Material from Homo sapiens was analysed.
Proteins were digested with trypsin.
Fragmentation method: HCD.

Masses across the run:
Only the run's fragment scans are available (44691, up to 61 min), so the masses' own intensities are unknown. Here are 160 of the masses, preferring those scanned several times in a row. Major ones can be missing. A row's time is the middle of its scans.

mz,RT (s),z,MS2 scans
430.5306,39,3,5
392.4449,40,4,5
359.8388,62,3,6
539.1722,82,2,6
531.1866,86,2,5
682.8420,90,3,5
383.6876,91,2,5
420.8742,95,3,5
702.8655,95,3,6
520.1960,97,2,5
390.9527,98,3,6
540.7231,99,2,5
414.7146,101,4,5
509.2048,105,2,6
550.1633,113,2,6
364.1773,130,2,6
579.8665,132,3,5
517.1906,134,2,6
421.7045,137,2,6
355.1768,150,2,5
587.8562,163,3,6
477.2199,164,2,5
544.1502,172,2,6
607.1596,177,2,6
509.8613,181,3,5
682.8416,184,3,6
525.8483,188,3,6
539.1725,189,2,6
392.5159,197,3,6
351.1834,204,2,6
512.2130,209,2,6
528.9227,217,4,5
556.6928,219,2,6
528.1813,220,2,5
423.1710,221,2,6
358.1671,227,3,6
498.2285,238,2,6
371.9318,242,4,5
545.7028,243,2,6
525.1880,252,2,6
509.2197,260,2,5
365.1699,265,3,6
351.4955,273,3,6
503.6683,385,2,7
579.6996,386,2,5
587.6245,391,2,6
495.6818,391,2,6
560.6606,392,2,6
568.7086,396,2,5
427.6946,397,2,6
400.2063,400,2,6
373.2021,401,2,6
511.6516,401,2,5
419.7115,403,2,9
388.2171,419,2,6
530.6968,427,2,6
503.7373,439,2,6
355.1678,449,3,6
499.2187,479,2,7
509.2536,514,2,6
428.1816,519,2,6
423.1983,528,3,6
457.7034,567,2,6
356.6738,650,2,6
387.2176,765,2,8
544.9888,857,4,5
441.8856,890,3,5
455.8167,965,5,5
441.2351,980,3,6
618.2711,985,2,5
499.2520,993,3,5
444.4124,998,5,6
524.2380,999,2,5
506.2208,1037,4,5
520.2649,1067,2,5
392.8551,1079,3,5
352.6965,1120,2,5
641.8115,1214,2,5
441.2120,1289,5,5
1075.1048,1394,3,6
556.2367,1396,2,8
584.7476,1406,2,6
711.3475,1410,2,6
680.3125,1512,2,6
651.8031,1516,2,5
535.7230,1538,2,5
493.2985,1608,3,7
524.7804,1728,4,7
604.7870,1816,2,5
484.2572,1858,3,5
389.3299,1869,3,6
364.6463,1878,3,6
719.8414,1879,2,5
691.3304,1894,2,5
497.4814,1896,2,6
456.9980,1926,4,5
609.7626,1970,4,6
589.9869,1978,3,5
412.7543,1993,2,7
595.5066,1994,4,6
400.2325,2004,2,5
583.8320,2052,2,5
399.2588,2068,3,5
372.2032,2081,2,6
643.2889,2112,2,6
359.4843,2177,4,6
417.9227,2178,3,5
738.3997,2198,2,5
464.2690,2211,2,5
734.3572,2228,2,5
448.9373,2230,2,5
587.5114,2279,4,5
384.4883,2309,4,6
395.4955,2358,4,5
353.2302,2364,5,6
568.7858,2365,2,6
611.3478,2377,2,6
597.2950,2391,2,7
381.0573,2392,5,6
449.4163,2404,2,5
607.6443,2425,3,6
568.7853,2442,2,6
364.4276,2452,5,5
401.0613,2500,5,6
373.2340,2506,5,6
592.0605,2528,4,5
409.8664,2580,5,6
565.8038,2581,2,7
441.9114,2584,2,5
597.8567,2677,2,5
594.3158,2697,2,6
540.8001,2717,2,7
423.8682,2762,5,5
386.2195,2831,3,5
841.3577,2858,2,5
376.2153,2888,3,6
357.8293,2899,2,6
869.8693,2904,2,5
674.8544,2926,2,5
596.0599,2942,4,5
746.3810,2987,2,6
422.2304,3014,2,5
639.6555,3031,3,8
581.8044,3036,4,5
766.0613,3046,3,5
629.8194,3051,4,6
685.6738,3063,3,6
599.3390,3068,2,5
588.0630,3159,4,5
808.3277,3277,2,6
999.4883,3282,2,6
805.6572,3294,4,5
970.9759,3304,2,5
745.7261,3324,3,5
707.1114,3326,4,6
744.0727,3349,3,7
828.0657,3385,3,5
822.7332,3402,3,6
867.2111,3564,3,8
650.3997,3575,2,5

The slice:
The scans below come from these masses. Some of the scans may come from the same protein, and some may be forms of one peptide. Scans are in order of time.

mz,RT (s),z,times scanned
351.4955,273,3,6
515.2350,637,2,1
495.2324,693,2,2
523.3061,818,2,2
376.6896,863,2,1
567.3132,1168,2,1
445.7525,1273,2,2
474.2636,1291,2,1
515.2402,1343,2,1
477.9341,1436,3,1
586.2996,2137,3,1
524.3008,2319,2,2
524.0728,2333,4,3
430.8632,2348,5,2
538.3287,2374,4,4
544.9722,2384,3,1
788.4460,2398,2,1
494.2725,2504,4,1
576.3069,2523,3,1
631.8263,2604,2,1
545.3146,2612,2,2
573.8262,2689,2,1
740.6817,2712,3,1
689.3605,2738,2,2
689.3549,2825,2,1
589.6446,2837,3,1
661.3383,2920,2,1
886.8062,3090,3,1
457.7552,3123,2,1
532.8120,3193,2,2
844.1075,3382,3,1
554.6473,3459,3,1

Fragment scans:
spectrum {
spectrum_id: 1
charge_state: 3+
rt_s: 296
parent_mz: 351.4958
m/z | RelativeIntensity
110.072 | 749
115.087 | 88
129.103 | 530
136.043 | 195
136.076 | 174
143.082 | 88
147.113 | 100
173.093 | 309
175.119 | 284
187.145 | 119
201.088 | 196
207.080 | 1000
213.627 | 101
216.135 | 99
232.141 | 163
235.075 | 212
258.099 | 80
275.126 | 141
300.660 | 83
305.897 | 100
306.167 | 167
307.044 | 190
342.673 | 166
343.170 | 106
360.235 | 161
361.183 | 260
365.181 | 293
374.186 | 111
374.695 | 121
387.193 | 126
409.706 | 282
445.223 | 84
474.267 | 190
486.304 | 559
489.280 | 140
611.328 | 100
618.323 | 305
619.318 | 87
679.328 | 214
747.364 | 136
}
Possible identities: unknown

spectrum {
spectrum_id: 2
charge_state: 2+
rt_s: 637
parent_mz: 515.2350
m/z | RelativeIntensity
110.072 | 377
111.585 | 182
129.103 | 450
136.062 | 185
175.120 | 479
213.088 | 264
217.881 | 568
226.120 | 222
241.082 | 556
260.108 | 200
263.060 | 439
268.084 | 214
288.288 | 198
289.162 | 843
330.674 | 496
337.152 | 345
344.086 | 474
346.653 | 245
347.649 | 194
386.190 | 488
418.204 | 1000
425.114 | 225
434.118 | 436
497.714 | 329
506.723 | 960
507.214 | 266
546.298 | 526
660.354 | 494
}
Possible identities: {"[Gln->pyro-Glu]-QEENKENR": 0.99}
Protein: Filaggrin (FLG, P20930), a common contaminant
Fragment matches:
y1 175.120
y2 289.162
y3 418.204
y4 546.298
y5²⁺ 330.674
b2 241.082
y6-H2O²⁺ 386.190
a2 213.088
p-NH3²⁺ 506.723

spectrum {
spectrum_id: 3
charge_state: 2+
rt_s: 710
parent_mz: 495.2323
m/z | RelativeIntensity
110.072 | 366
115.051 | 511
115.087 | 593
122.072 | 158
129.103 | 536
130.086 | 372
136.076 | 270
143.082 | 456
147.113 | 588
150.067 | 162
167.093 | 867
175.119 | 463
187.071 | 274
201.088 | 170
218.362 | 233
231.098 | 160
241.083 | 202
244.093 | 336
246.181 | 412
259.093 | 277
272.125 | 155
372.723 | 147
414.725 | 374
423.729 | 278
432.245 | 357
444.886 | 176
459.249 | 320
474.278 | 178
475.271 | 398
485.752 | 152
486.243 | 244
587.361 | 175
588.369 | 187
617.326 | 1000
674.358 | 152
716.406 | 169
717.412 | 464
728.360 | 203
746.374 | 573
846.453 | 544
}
Possible identities: {"GGEEGQGEVK": 0.99}
Protein: Cerebellar degeneration-related protein 2-like (CDR2L, Q86X02)
Fragment matches:
y1 147.113
y2 246.181
y4 432.245
y6 617.326
y7 746.374
b2 115.051
b3 244.093
y1-H2O 129.103
y1-NH3 130.086
y7-H2O 728.360

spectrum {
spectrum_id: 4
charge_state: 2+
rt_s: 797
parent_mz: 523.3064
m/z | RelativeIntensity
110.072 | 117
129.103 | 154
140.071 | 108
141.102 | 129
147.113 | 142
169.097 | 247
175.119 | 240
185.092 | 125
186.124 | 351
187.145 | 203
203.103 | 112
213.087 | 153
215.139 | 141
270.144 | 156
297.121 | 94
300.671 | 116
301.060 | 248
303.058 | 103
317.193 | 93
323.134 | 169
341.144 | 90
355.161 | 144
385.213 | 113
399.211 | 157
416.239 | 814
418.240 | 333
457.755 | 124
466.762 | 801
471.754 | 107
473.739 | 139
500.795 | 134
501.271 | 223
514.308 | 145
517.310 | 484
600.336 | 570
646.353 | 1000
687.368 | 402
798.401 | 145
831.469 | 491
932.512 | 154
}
Possible identities: {"LTK[Carbamidomethyl]EVTAAR": 0.75}
Protein: Pre-mRNA-processing factor 19 (PRPF19, Q9UMS4), if the peptide is right
Fragment matches:
y1 175.119
y3 317.193
y4 418.240
y5 517.310
y6 646.353
y7 831.469
y7²⁺ 416.239
y8 932.512
y8²⁺ 466.762
b2 215.139
y8-H2O²⁺ 457.755
a2 187.145

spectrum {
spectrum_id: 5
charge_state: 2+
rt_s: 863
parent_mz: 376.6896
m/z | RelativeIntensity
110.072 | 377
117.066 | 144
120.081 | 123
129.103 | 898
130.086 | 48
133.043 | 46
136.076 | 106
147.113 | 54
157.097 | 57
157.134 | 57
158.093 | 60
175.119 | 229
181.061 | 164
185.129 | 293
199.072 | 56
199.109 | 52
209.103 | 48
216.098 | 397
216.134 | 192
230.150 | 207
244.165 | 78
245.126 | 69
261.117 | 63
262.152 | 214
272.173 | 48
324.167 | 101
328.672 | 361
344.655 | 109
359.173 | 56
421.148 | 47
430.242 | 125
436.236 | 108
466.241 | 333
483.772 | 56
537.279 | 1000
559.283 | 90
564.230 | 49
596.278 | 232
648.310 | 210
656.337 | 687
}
Possible identities: none found

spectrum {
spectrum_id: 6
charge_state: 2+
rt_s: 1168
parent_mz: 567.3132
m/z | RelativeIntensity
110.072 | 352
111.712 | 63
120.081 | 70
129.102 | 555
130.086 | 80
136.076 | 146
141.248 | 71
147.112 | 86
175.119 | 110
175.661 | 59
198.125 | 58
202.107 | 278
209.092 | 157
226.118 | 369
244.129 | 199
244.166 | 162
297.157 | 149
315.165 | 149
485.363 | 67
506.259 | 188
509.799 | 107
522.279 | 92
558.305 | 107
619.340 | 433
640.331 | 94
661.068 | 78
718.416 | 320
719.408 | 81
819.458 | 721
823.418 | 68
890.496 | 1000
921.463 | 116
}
Possible identities: {"DKATVLTTER": 0.99}
Protein: Pre-mRNA-processing factor 19 (PRPF19, Q9UMS4)
Fragment matches:
y1 175.119
y4 506.259
y5 619.340
y6 718.416
y7 819.458
y8 890.496
y9²⁺ 509.799
b2 244.129
b3 315.165
b2-H2O 226.118
b3-H2O 297.157
p-H2O²⁺ 558.305

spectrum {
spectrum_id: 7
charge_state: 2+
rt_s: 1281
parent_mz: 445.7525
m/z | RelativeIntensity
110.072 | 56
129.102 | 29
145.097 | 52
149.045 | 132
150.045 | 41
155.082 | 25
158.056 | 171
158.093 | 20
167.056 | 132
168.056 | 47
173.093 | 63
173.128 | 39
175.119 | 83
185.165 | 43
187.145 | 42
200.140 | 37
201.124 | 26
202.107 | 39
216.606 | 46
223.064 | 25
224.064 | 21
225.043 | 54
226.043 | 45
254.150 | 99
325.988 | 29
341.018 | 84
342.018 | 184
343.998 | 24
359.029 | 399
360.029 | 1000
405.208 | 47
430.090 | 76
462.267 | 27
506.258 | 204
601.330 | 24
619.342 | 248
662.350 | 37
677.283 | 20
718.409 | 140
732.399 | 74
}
Relative to scan 6, this peptide measures about 243.12 Da lighter. The peaks in common include that scan's y1, y4, y5 and y6.
Possible identities: {"ATVLTTER": 0.99}
Protein: Pre-mRNA-processing factor 19 (PRPF19, Q9UMS4)
Fragment matches:
y1 175.119
y3 405.208
y4 506.258
y5 619.342
y6 718.409
b2 173.093
y1-NH3 158.093
y5-H2O 601.330
b2-H2O 155.082
b3-H2O 254.150
a2 145.097

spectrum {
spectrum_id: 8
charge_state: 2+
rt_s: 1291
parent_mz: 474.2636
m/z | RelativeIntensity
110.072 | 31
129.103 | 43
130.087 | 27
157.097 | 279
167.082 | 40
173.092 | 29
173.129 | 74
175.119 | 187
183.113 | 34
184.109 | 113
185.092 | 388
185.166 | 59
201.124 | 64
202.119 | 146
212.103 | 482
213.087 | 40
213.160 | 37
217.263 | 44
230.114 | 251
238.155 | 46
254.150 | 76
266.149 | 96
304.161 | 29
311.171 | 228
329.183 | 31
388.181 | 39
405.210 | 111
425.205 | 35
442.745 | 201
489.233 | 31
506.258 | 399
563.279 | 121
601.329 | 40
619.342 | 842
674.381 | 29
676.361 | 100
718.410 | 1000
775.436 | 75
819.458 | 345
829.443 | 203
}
Relative to scan 7, this peptide measures about 57.02 Da heavier. Shared peaks include scan 7's y1, y3, y4, y5 and y6. Shifted by that mass: that scan's b2 to 230.114.
Possible identities: {"[Carbamidomethyl]-ATVLTTER": 0.90}
Protein: Pre-mRNA-processing factor 19 (PRPF19, Q9UMS4)
Fragment matches:
y1 175.119
y2 304.161
y3 405.210
y4 506.258
y5 619.342
y6 718.410
y7 819.458
b2 230.114
b3 329.183
y3-NH3 388.181
y4-NH3 489.233
y5-H2O 601.329
b2-H2O 212.103
b3-H2O 311.171
a2 202.119
internal-TV-CO 173.129
internal-TV-H2O 183.113
internal-VL-CO 185.166
internal-TV 201.124
internal-VL 213.160

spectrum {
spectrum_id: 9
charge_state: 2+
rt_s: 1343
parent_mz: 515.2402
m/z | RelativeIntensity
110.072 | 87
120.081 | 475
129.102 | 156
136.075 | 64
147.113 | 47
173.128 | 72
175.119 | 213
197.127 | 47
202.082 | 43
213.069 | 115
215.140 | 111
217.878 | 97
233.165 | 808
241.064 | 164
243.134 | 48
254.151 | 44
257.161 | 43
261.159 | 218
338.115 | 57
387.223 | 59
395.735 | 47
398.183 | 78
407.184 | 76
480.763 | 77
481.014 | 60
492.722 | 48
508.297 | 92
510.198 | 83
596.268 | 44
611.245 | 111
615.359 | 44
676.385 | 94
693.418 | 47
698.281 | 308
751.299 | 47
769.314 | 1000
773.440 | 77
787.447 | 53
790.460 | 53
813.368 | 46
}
Possible identities: {"FIASTGM[Dioxidation]DR": 0.85}
Protein: Pre-mRNA-processing factor 19 (PRPF19, Q9UMS4)
Fragment matches:
y1 175.119
y4 510.198
y5 611.245
y6 698.281
y7 769.314
b2 261.159
y7-H2O 751.299
a2 233.165
immonium F 120.081

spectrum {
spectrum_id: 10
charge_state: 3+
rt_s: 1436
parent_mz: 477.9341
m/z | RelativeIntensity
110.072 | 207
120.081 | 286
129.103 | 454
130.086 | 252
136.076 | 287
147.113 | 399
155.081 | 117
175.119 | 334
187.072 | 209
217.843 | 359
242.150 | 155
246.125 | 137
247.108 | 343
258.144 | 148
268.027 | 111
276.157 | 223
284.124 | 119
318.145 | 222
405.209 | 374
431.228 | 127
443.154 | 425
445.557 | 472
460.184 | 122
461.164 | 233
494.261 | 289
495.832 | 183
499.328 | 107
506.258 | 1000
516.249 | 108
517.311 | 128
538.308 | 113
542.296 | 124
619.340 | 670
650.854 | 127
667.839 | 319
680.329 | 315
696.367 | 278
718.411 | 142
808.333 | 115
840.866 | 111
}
Relative to scan 6, the neutral mass is about 298.17 Da heavier. The peaks in common include scan 6's y1, y4, y5 and y6. Moved by the same mass: scan 6's b2 to 542.296 (b4 here).
Possible identities: {"LQDK[Carbamidomethyl]ATVLTTER": 0.65}
Protein: Pre-mRNA-processing factor 19 (PRPF19, Q9UMS4), if the peptide is right
Fragment matches:
y1 175.119
y3 405.209
y4 506.258
y5 619.340
y6 718.411
y9²⁺ 538.308
b2 242.150
b4 542.296
y11-H2O²⁺ 650.854
b6-H2O 696.367

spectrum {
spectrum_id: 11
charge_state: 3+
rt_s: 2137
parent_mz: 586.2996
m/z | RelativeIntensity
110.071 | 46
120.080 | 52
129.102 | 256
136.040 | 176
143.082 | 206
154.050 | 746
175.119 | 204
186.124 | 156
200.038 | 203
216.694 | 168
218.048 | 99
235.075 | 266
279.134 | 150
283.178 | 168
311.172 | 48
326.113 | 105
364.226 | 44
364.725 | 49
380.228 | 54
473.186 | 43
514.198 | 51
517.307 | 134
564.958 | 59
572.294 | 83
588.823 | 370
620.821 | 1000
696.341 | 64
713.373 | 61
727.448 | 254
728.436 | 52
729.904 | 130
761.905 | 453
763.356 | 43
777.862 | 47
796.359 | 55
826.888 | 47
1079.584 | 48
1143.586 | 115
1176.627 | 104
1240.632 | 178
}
Possible identities: {"SM[Oxidation]PGKPPGM[Oxidation]DPIASALR": 0.90}
Protein: a variant or close relative of Transducin-like enhancer protein 3 (TLE3, Q04726)
Fragment matches:
y1 175.119
y5 517.307
y7 727.448
y7²⁺ 364.226
y11 1143.586
y11²⁺ 572.294
y12 1240.632
y12²⁺ 620.821
y14²⁺ 713.373
y15²⁺ 761.905
b2 235.075
y11-CH4SO 1079.584
y12-CH4SO²⁺ 588.823
y15-CH4SO²⁺ 729.904
internal-GK 186.124
internal-PGK 283.178
internal-PGKP 380.228
internal-PPGM[Oxidation]D 514.198

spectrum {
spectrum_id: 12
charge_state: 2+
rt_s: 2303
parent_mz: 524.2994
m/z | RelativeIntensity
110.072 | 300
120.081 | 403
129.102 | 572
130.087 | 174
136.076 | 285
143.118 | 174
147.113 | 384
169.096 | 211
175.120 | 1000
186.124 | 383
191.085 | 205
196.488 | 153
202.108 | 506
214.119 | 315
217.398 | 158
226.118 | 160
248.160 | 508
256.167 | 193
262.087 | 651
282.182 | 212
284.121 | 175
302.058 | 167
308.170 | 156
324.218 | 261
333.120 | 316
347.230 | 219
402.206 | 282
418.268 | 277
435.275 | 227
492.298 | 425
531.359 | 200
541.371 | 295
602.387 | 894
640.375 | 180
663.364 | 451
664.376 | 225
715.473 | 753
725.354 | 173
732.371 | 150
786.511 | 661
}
Possible identities: {"GGM[Oxidation]ALALAVTK": 0.99}
Protein: RNA-binding protein RO60 (RO60, P10155)
Fragment matches:
y1 147.113
y2 248.160
y3 347.230
y4 418.268
y5 531.359
y6 602.387
y7 715.473
y8 786.511
b3 262.087
b4 333.120
y1-H2O 129.102
y1-NH3 130.087
p-CH4SO²⁺ 492.298
internal-ALA 256.167

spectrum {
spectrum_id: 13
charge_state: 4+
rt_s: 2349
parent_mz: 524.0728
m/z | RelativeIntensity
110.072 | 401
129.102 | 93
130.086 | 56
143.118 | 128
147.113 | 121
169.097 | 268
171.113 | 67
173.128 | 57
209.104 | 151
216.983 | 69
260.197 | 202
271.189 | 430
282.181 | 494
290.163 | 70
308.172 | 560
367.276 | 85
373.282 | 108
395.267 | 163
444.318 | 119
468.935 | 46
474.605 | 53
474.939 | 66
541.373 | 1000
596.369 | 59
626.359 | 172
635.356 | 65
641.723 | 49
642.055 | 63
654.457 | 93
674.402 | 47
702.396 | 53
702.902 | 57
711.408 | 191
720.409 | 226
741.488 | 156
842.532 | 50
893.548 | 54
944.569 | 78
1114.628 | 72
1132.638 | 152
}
Possible identities: {"VAHPIRPKPPSATSIPAILK": 0.99}
Protein: Pre-mRNA-processing factor 19 (PRPF19, Q9UMS4)
Fragment matches:
y1 147.113
y2 260.197
y3 373.282
y4 444.318
y5 541.373
y5²⁺ 271.189
y6 654.457
y7 741.488
y8 842.532
y17²⁺ 893.548
y18³⁺ 641.723
b2 171.113
b3 308.172
b14²⁺ 720.409
y1-H2O 129.102
y1-NH3 130.086
b3-H2O 290.163
b14-H2O²⁺ 711.408
a2 143.118
internal-PA 169.097
internal-AH 209.104
internal-IPA 282.181
internal-IPAI 395.267
immonium H 110.072
y18³⁺ M+1 642.055

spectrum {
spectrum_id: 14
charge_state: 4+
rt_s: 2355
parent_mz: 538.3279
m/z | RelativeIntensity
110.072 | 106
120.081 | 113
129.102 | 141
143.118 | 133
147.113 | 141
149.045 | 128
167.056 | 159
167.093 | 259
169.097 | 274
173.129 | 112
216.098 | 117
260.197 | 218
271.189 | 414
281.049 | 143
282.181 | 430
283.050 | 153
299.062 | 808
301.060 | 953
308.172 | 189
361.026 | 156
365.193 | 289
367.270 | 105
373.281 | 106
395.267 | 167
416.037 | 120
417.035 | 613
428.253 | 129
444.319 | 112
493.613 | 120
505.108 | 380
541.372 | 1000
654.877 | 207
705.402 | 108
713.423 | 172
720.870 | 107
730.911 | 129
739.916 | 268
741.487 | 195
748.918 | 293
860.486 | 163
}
Possible identities: {"VAH[Carbamidomethyl]PIRPKPPSATSIPAILK": 0.20, "[Carbamidomethyl]-VAHPIRPKPPSATSIPAILK": 0.10, "VAHPIRPK[Carbamidomethyl]PPSATSIPAILK": 0.05}
Protein: Pre-mRNA-processing factor 19 (PRPF19, Q9UMS4), if the peptide is right
Fragment matches under the best match:
y1 147.113
y2 260.197
y3 373.281
y4 444.319
y5 541.372
y5²⁺ 271.189
y7 741.487
b3 365.193
b12²⁺ 654.877
b13²⁺ 705.402
b14²⁺ 748.918
y1-H2O 129.102
b6-H2O 713.423
b14-H2O²⁺ 739.916
a2 143.118
internal-IPA 282.181
internal-IPAI 395.267
immonium H 110.072

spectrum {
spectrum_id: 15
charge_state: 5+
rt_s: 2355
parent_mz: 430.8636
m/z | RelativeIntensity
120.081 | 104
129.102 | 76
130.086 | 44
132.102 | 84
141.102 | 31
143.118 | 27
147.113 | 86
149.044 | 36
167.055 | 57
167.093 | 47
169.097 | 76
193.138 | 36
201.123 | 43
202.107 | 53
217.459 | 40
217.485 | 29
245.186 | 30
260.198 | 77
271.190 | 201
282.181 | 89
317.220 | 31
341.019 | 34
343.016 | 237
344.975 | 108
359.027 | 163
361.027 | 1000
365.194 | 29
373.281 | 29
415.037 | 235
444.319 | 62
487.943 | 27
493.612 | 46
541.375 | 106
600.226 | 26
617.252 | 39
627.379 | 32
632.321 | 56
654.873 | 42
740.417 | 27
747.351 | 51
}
Possible identities: {"[Carbamidomethyl]-VAHPIRPKPPSATSIPAILK": 0.25, "VAH[Carbamidomethyl]PIRPKPPSATSIPAILK": 0.15}
Protein: Pre-mRNA-processing factor 19 (PRPF19, Q9UMS4), if the peptide is right
Fragment matches under the best match:
y1 147.113
y2 260.198
y3 373.281
y4 444.319
y5 541.375
y5²⁺ 271.190
b3 365.194
y1-NH3 130.086
a1 129.102
internal-IPA 282.181

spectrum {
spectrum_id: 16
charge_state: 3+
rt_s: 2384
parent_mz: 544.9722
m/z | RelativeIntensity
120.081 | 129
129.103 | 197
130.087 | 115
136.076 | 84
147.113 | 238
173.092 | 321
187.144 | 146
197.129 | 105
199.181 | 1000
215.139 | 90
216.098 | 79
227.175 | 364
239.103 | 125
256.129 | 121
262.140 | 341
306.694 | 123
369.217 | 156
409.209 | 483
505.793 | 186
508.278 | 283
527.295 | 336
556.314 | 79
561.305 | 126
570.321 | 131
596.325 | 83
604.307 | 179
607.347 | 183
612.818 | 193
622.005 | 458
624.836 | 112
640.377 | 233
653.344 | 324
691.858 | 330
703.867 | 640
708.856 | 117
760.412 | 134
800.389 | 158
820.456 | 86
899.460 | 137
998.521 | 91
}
Possible identities: {"ILTGGADK[Carbamidomethyl]NVVVFDK": 0.40, "ILTGGAD[Carbamidomethyl]KNVVVFDK": 0.30}
Protein: Pre-mRNA-processing factor 19 (PRPF19, Q9UMS4), if the peptide is right
Fragment matches under the best match:
y1 147.113
y2 262.140
y3 409.209
y4 508.278
y5 607.347
y7 820.456
y10²⁺ 596.325
y11²⁺ 624.836
y12²⁺ 653.344
y13²⁺ 703.867
y14²⁺ 760.412
b2 227.175
y1-H2O 129.103
y1-NH3 130.087
a2 199.181
internal-LT-CO 187.144
internal-LT-H2O 197.129
internal-LT 215.139
internal-TGG 216.098
immonium F 120.081

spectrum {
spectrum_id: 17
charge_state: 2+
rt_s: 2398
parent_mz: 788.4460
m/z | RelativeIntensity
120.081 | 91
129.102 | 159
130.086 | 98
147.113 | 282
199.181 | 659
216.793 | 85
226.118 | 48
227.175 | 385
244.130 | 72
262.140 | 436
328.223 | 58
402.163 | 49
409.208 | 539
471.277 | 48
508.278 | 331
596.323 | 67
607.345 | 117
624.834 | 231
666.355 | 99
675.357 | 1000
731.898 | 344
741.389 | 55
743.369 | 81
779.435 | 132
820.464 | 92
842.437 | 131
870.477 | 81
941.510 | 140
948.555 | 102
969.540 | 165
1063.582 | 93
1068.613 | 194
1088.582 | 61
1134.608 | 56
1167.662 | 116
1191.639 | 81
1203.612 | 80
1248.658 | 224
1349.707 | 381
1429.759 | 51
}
Possible identities: {"ILTGGADKNVVVFDK": 0.99}
Protein: Pre-mRNA-processing factor 19 (PRPF19, Q9UMS4)
Fragment matches:
y1 147.113
y2 262.140
y3 409.208
y4 508.278
y5 607.345
y7 820.464
y8 948.555
y9 1063.582
y10 1134.608
y11 1191.639
y11²⁺ 596.323
y12 1248.658
y12²⁺ 624.834
y13 1349.707
y13²⁺ 675.357
y14²⁺ 731.898
b2 227.175
b3 328.223
b9 870.477
b10 969.540
b11 1068.613
b12 1167.662
b14 1429.759
y1-H2O 129.102
y1-NH3 130.086
y2-H2O 244.130
y13-H2O²⁺ 666.355
a2 199.181
p-H2O²⁺ 779.435
immonium F 120.081

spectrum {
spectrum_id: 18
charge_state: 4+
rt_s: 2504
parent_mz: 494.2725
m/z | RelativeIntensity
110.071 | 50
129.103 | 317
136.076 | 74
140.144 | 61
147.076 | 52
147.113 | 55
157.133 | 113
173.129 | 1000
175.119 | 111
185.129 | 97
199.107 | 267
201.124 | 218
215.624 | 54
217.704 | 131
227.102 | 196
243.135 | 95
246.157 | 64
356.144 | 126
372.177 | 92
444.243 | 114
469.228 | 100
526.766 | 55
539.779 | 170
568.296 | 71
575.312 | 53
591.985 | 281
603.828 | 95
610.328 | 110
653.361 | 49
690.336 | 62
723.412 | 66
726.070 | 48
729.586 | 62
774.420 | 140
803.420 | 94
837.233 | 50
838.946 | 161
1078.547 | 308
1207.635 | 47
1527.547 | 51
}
Possible identities: {"TVPEELVKPEELSK[Carbamidomethyl]YR": 0.70}
Protein: Pre-mRNA-processing factor 19 (PRPF19, Q9UMS4), if the peptide is right
Fragment matches:
y1 175.119
y4 610.328
y5 723.412
y8 1078.547
y8²⁺ 539.779
y9²⁺ 603.828
y10²⁺ 653.361
y12²⁺ 774.420
y13²⁺ 838.946
y14³⁺ 591.985
y14⁴⁺ 444.243
b2 201.124
a2 173.129
internal-PE-CO 199.107
internal-PE 227.102
internal-EL 243.135
internal-PEE 356.144
internal-EEL 372.177
internal-PEEL 469.228
internal-PEELV 568.296
immonium Y 136.076

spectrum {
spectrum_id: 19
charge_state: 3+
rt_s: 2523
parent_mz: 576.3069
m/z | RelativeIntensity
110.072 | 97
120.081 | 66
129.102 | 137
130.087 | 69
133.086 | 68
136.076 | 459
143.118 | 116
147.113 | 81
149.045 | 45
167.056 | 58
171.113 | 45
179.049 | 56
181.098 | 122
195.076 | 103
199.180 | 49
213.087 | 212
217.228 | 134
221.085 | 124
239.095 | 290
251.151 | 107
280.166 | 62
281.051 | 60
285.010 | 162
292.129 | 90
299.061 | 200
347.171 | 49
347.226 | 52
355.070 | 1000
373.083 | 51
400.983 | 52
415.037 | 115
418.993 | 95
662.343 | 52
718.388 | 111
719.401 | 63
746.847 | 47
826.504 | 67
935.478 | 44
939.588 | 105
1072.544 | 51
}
Possible identities: {"YQLHLHESC[Carbamidomethyl]VLSLK": 0.90}
Protein: Transducin-like enhancer protein 3 (TLE3, Q04726) (or a close relative)
Fragment matches:
y1 147.113
y3 347.226
y6 719.401
y8 935.478
y9 1072.544
y12²⁺ 718.388
b2 292.129
y1-H2O 129.102
y1-NH3 130.087
immonium H 110.072
immonium Y 136.076

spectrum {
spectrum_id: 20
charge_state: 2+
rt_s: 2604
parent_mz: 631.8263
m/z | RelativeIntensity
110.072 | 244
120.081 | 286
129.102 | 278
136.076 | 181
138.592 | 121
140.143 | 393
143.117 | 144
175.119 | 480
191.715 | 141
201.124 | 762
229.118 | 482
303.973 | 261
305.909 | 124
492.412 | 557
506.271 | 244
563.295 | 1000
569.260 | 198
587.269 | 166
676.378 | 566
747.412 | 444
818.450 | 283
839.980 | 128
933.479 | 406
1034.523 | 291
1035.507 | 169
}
Possible identities: {"DLTDAAIGPAYR": 0.99}
Protein: Sialidase-2 (NEU2, Q9Y3R4)
Fragment matches:
y1 175.119
y4 506.271
y5 563.295
y6 676.378
y7 747.412
y8 818.450
y9 933.479
y10 1034.523
b2 229.118
b6 587.269
b6-H2O 569.260
a2 201.124
immonium Y 136.076

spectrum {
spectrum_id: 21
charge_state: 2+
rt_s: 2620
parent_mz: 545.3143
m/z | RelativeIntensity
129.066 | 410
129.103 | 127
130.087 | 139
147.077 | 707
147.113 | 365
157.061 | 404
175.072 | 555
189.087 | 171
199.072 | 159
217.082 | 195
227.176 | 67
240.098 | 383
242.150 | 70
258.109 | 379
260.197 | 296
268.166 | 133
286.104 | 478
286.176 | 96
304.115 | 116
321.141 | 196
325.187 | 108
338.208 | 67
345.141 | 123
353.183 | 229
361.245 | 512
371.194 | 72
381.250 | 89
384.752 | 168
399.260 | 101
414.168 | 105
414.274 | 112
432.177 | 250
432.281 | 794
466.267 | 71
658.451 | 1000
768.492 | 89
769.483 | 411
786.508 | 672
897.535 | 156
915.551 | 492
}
Possible identities: {"SSEQILATLK": 0.99}
Protein: Pre-mRNA-processing factor 19 (PRPF19, Q9UMS4)
Fragment matches:
y1 147.113
y2 260.197
y3 361.245
y4 432.281
y6 658.451
y7 786.508
y8 915.551
b2 175.072
b3 304.115
b4 432.177
y1-H2O 129.103
y1-NH3 130.087
y4-H2O 414.274
y7-H2O 768.492
y7-NH3 769.483
y7-H2O²⁺ 384.752
y8-H2O 897.535
b2-H2O 157.061
b3-H2O 286.104
a2 147.077
internal-SE-CO 189.087
internal-SE-H2O 199.072
internal-SE 217.082
internal-IL 227.176
internal-EQ-H2O 240.098
internal-QI 242.150
internal-EQ 258.109
internal-LAT-H2O 268.166
internal-LAT 286.176
internal-SEQ 345.141
internal-EQI-H2O 353.183
internal-EQI 371.194
internal-ILAT 399.260

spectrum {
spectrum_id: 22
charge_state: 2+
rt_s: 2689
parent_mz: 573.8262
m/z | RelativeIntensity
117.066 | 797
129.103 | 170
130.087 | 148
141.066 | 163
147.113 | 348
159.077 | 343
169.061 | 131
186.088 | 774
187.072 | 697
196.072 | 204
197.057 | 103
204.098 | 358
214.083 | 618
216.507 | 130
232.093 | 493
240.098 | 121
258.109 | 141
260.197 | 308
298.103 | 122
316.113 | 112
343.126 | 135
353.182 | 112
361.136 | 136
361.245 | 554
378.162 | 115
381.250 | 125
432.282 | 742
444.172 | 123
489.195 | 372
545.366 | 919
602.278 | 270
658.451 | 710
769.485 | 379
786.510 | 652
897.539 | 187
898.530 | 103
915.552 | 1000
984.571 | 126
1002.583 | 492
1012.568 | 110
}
Against scan 21, the neutral mass is about 57.02 Da heavier. Shared peaks include that scan's y1, y2, y3, y4, y6, y7 and y8. Moved by the same mass: scan 21's b2 to 232.093, b3 to 361.136, b4 to 489.195.
Possible identities: {"[Carbamidomethyl]-SSEQILATLK": 0.85}
Protein: Pre-mRNA-processing factor 19 (PRPF19, Q9UMS4)
Fragment matches:
y1 147.113
y2 260.197
y3 361.245
y4 432.282
y5 545.366
y6 658.451
y7 786.510
y8 915.552
y9 1002.583
b2 232.093
b3 361.136
b4 489.195
b5 602.278
y1-H2O 129.103
y1-NH3 130.087
y7-NH3 769.485
y8-H2O 897.539
y8-NH3 898.530
y9-H2O 984.571
b2-H2O 214.083
b3-H2O 343.126
a1 117.066
a2 204.098
internal-EQ-H2O 240.098
internal-EQ 258.109

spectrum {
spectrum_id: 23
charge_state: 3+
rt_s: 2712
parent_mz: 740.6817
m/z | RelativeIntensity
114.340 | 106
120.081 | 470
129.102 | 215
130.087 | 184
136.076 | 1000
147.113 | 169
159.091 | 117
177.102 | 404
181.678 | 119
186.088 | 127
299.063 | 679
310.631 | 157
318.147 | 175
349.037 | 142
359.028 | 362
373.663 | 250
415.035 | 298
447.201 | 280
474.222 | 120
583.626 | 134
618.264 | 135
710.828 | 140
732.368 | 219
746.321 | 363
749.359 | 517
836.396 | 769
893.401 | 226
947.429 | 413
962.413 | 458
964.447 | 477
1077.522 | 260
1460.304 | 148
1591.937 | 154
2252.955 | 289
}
Possible identities: {"[Carbamidomethyl]-FGGQGNQFSYIQSGC[Carbamidomethyl]QSGIK": 0.35}
Protein: Filaggrin-2 (FLG2, Q5D862), a common contaminant, if the peptide is right
Fragment matches:
y1 147.113
y7 749.359
y8 836.396
y9 964.447
y10 1077.522
b4 447.201
b6 618.264
b7 746.321
b8 893.401
y1-H2O 129.102
y1-NH3 130.087
y9-NH3 947.429
y9-NH3²⁺ 474.222
b9-H2O 962.413
a1 177.102
internal-GQ 186.088
immonium F 120.081
immonium Y 136.076

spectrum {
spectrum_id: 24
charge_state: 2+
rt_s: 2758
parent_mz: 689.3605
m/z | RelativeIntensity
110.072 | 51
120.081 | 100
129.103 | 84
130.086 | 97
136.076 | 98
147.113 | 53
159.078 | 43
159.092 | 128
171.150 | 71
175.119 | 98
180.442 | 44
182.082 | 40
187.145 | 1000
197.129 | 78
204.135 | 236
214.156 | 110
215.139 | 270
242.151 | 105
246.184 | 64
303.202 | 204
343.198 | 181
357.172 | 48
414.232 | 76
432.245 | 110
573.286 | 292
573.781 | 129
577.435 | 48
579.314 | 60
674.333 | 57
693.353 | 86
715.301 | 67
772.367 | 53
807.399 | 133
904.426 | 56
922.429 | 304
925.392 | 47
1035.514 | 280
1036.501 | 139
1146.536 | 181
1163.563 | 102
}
Possible identities: {"TLQLDNNFE[Carbamidomethyl]VK": 0.70}
Protein: Pre-mRNA-processing factor 19 (PRPF19, Q9UMS4), if the peptide is right
Fragment matches:
y1 147.113
y2 246.184
y3 432.245
y4 579.314
y5 693.353
y6 807.399
y7 922.429
y8 1035.514
y9 1163.563
b2 215.139
b3 343.198
y1-H2O 129.103
y1-NH3 130.086
y3-H2O 414.232
y7-H2O 904.426
y9-NH3 1146.536
y9-H2O²⁺ 573.286
y9-NH3²⁺ 573.781
b2-H2O 197.129
a2 187.145
internal-LQ-CO 214.156
internal-LQ 242.151
immonium F 120.081

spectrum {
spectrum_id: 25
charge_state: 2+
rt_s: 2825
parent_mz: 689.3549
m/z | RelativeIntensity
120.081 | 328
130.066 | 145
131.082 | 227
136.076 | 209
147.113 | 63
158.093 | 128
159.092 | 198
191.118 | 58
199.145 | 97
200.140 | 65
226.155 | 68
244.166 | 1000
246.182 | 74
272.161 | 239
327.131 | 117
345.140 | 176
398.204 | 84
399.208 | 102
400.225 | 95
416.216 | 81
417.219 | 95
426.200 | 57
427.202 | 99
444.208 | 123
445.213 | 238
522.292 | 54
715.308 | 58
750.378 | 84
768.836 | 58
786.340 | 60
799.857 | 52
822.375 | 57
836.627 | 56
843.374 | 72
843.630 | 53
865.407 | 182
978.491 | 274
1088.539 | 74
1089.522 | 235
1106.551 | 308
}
Possible identities: {"[Carbamidomethyl]-TLQLDNNFEVK": 0.45}
Protein: Pre-mRNA-processing factor 19 (PRPF19, Q9UMS4), if the peptide is right
Fragment matches:
y1 147.113
y2 246.182
y4 522.292
y6 750.378
y7 865.407
y8 978.491
y9 1106.551
b2 272.161
y9-H2O 1088.539
y9-NH3 1089.522
a1 131.082
a2 244.166
immonium F 120.081

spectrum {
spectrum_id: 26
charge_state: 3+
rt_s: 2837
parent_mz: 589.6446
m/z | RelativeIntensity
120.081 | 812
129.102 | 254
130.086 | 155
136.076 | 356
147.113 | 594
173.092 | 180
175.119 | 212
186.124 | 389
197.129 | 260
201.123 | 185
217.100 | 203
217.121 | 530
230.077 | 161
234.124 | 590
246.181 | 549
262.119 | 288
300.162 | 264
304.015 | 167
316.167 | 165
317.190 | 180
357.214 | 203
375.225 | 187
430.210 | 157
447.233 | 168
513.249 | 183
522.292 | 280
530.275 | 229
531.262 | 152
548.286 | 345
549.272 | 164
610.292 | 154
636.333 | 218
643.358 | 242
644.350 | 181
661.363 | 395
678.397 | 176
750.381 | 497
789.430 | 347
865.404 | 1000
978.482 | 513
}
Possible identities: {"NFK[Carbamidomethyl]TLQLDNNFEVK": 0.55, "[Carbamidomethyl]-NFKTLQLDNNFEVK": 0.30}
Protein: Pre-mRNA-processing factor 19 (PRPF19, Q9UMS4)
Fragment matches under the best match:
y1 147.113
y2 246.181
y3 375.225
y4 522.292
y5 636.333
y6 750.381
y7 865.404
y8 978.482
b2 262.119
b3 447.233
b4 548.286
b5 661.363
b6 789.430
y1-H2O 129.102
y1-NH3 130.086
y3-H2O 357.214
b3-NH3 430.210
b4-H2O 530.275
b4-NH3 531.262
b5-H2O 643.358
b5-NH3 644.350
a2 234.124
internal-DN 230.077
immonium F 120.081

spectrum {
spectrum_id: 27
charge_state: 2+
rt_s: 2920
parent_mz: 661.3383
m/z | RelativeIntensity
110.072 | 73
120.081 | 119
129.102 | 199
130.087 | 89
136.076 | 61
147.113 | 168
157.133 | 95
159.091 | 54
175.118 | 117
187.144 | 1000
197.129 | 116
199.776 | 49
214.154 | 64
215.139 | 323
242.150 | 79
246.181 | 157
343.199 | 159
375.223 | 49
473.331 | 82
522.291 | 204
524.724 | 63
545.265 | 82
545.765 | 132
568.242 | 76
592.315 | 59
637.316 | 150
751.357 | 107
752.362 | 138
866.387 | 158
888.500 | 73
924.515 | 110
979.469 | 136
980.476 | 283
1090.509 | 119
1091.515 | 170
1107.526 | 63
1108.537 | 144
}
Possible identities: {"TLQLDNN[Deamidated]FEVK": 0.90, "TLQLDN[Deamidated]NFEVK": 0.05}
Protein: Pre-mRNA-processing factor 19 (PRPF19, Q9UMS4)
Fragment matches under the best match:
y1 147.113
y2 246.181
y3 375.223
y4 522.291
y5 637.316
y6 751.357
y7 866.387
y8 979.469
y9 1107.526
b2 215.139
b3 343.199
y1-H2O 129.102
y1-NH3 130.087
y9-NH3 1090.509
y9-H2O²⁺ 545.265
y9-NH3²⁺ 545.765
b2-H2O 197.129
a2 187.144
internal-LQ-CO 214.154
internal-LQ 242.150
immonium F 120.081

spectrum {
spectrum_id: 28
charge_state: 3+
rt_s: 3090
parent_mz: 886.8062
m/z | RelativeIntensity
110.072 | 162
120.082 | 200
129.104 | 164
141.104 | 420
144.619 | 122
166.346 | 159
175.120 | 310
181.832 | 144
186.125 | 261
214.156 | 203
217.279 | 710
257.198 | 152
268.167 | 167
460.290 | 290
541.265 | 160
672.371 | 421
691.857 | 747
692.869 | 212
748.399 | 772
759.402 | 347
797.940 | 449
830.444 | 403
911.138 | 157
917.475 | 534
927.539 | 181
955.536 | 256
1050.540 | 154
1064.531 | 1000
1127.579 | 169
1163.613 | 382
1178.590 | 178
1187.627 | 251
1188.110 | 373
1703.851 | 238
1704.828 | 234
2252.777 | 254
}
Possible identities: {"[Carbamidomethyl]-KVTSVVFHPSQDLVFSASPDATIR": 0.50, "K[Carbamidomethyl]VTSVVFHPSQDLVFSASPDATIR": 0.20}
Protein: Pre-mRNA-processing factor 19 (PRPF19, Q9UMS4), if the peptide is right
Fragment matches under the best match:
y1 175.120
y4 460.290
y6 672.371
y7 759.402
y8 830.444
y9 917.475
y10 1064.531
y11 1163.613
y16 1703.851
y22²⁺ 1187.627
b1 186.125
b8 955.536
b12²⁺ 691.857
b13²⁺ 748.399
b14²⁺ 797.940
y22-H2O²⁺ 1178.590
b2-NH3 268.167
a2 257.198
internal-PSQDL 541.265
immonium H 110.072
immonium F 120.082

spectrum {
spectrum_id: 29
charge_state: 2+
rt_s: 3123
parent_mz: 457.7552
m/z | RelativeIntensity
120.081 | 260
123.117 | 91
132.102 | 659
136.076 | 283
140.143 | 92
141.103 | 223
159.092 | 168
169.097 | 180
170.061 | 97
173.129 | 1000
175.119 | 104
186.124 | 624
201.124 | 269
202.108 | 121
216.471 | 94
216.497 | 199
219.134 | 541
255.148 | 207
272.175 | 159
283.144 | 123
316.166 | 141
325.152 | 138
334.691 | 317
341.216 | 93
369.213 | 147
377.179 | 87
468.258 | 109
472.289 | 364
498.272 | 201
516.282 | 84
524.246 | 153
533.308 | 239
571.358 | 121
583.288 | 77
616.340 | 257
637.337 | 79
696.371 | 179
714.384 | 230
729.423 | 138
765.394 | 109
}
Possible identities: {"SLK[Carbamidomethyl]FYSL": 0.45, "[Carbamidomethyl]-SLKFYSL": 0.05}
Protein: Pre-mRNA-processing factor 19 (PRPF19, Q9UMS4), if the peptide is right
Fragment matches under the best match:
y1 132.102
y2 219.134
y5 714.384
b2 201.124
b4 533.308
b5 696.371
b3-NH3 369.213
b4-NH3 516.282
b6-H2O 765.394
a2 173.129
internal-K[Carbamidomethyl]FYS 583.288
immonium F 120.081
immonium Y 136.076

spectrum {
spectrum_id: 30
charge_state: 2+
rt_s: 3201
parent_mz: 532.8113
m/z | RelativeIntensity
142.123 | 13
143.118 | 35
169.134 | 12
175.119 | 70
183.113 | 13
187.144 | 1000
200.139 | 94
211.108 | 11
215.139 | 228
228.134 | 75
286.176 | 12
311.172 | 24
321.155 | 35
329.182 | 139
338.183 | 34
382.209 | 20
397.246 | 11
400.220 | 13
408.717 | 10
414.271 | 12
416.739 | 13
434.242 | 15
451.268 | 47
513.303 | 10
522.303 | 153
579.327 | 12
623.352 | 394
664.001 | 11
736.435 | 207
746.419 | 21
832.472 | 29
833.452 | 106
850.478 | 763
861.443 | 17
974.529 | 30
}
Possible identities: unidentified

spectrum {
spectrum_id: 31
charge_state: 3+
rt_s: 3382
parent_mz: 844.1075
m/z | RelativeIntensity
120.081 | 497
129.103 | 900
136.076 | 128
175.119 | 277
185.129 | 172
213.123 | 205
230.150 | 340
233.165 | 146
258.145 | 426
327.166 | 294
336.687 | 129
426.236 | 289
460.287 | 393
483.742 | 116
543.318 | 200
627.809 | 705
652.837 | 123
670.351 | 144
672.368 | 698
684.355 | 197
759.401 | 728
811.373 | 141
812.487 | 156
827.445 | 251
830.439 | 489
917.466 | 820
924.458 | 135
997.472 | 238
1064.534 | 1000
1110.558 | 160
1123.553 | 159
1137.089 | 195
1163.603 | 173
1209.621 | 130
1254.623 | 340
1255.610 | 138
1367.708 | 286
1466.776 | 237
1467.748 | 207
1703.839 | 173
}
Possible identities: {"[Carbamidomethyl]-VTSVVFHPSQDLVFSASPDATIR": 0.45}
Protein: Pre-mRNA-processing factor 19 (PRPF19, Q9UMS4), if the peptide is right
Fragment matches:
y1 175.119
y4 460.287
y6 672.368
y6²⁺ 336.687
y7 759.401
y8 830.439
y9 917.466
y10 1064.534
y11 1163.603
y16 1703.839
y21²⁺ 1137.089
b2 258.145
b5 543.318
b7 827.445
b11 1254.623
b11²⁺ 627.809
b12 1367.708
b12²⁺ 684.355
b13 1466.776
b3-H2O 327.166
b4-H2O 426.236
a1 129.103
a2 230.150
immonium F 120.081

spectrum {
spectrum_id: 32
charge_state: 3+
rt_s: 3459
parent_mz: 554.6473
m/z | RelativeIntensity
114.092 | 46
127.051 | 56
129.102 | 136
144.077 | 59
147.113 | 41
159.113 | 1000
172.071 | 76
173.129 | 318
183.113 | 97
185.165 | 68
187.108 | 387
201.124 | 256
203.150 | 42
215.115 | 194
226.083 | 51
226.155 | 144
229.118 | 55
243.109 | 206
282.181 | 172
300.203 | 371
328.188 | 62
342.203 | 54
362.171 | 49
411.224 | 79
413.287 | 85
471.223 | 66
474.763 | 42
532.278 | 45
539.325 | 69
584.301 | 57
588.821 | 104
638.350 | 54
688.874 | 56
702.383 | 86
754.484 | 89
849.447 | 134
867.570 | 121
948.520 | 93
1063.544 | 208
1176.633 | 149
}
Possible identities: {"SVVTVIDVFYKYTK": 0.99}
Protein: Filaggrin-2 (FLG2, Q5D862), a common contaminant
Fragment matches:
y1 147.113
y3 411.224
y4 539.325
y5 702.383
y6 849.447
y7 948.520
y7²⁺ 474.763
y8 1063.544
y8²⁺ 532.278
y9 1176.633
y9²⁺ 588.821
y10²⁺ 638.350
y11²⁺ 688.874
b2 187.108
y1-H2O 129.102
a2 159.113
internal-VT-CO 173.129
internal-VT-H2O 183.113
internal-VT 201.124
internal-ID 229.118
internal-VID 328.188
internal-DVF 362.171

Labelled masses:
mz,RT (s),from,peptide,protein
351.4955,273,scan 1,not assigned,-
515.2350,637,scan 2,[Gln->pyro-Glu]-QEENKENR,"FLG, a contaminant"
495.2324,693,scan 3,GGEEGQGEVK,CDR2L
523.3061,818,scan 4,LTK[Carbamidomethyl]EVTAAR (uncertain),"PRPF19, if the peptide is right"
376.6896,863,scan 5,not assigned,-
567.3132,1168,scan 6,DKATVLTTER,PRPF19
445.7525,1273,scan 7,ATVLTTER,PRPF19
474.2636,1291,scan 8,[Carbamidomethyl]-ATVLTTER,PRPF19
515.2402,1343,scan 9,FIASTGM[Dioxidation]DR,PRPF19
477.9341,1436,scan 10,LQDK[Carbamidomethyl]ATVLTTER (uncertain),"PRPF19, if the peptide is right"
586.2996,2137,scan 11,SM[Oxidation]PGKPPGM[Oxidation]DPIASALR,a variant or close relative of TLE3
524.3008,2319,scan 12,GGM[Oxidation]ALALAVTK,RO60
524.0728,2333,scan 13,VAHPIRPKPPSATSIPAILK,PRPF19
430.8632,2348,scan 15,[Carbamidomethyl]-VAHPIRPKPPSATSIPAILK (only a guess),"PRPF19, if the peptide is right"
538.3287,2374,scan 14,VAH[Carbamidomethyl]PIRPKPPSATSIPAILK (only a guess),"PRPF19, if the peptide is right"
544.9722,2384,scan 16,ILTGGADK[Carbamidomethyl]NVVVFDK (only a guess),"PRPF19, if the peptide is right"
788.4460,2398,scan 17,ILTGGADKNVVVFDK,PRPF19
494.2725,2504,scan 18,TVPEELVKPEELSK[Carbamidomethyl]YR (uncertain),"PRPF19, if the peptide is right"
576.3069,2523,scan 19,YQLHLHESC[Carbamidomethyl]VLSLK,TLE3 (or a close relative)
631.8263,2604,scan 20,DLTDAAIGPAYR,NEU2
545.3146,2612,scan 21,SSEQILATLK,PRPF19
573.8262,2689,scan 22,[Carbamidomethyl]-SSEQILATLK,PRPF19
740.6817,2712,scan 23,[Carbamidomethyl]-FGGQGNQFSYIQSGC[Carbamidomethyl]QSGIK (only a guess),"FLG2, a contaminant, if the peptide is right"
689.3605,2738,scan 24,TLQLDNNFE[Carbamidomethyl]VK (uncertain),"PRPF19, if the peptide is right"
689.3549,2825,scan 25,[Carbamidomethyl]-TLQLDNNFEVK (only a guess),"PRPF19, if the peptide is right"
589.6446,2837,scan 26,NFK[Carbamidomethyl]TLQLDNNFEVK (site uncertain),PRPF19
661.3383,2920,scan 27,TLQLDNN[Deamidated]FEVK (site uncertain),PRPF19
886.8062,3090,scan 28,[Carbamidomethyl]-KVTSVVFHPSQDLVFSASPDATIR (uncertain),"PRPF19, if the peptide is right"
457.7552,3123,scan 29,SLK[Carbamidomethyl]FYSL (only a guess),"PRPF19, if the peptide is right"
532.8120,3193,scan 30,not assigned,-
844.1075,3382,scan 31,[Carbamidomethyl]-VTSVVFHPSQDLVFSASPDATIR (only a guess),"PRPF19, if the peptide is right"
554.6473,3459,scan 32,SVVTVIDVFYKYTK,"FLG2, a contaminant"

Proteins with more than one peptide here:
- Scans 6, 7, 8, 9, 13, 17, 21, 22, 26 and 27: 8 peptides of Pre-mRNA-processing factor 19 (PRPF19, Q9UMS4). These scans cover residues 57-76, 178-187, 237-261, 426-439 and 489-497 of its 504 residues. Scans 4, 10, 14, 15, 16, 18, 24, 25, 28, 29 and 31 may belong here too.
- Scans 11 and 19: 2 peptides of Transducin-like enhancer protein 3 (TLE3, Q04726) or of its close relatives.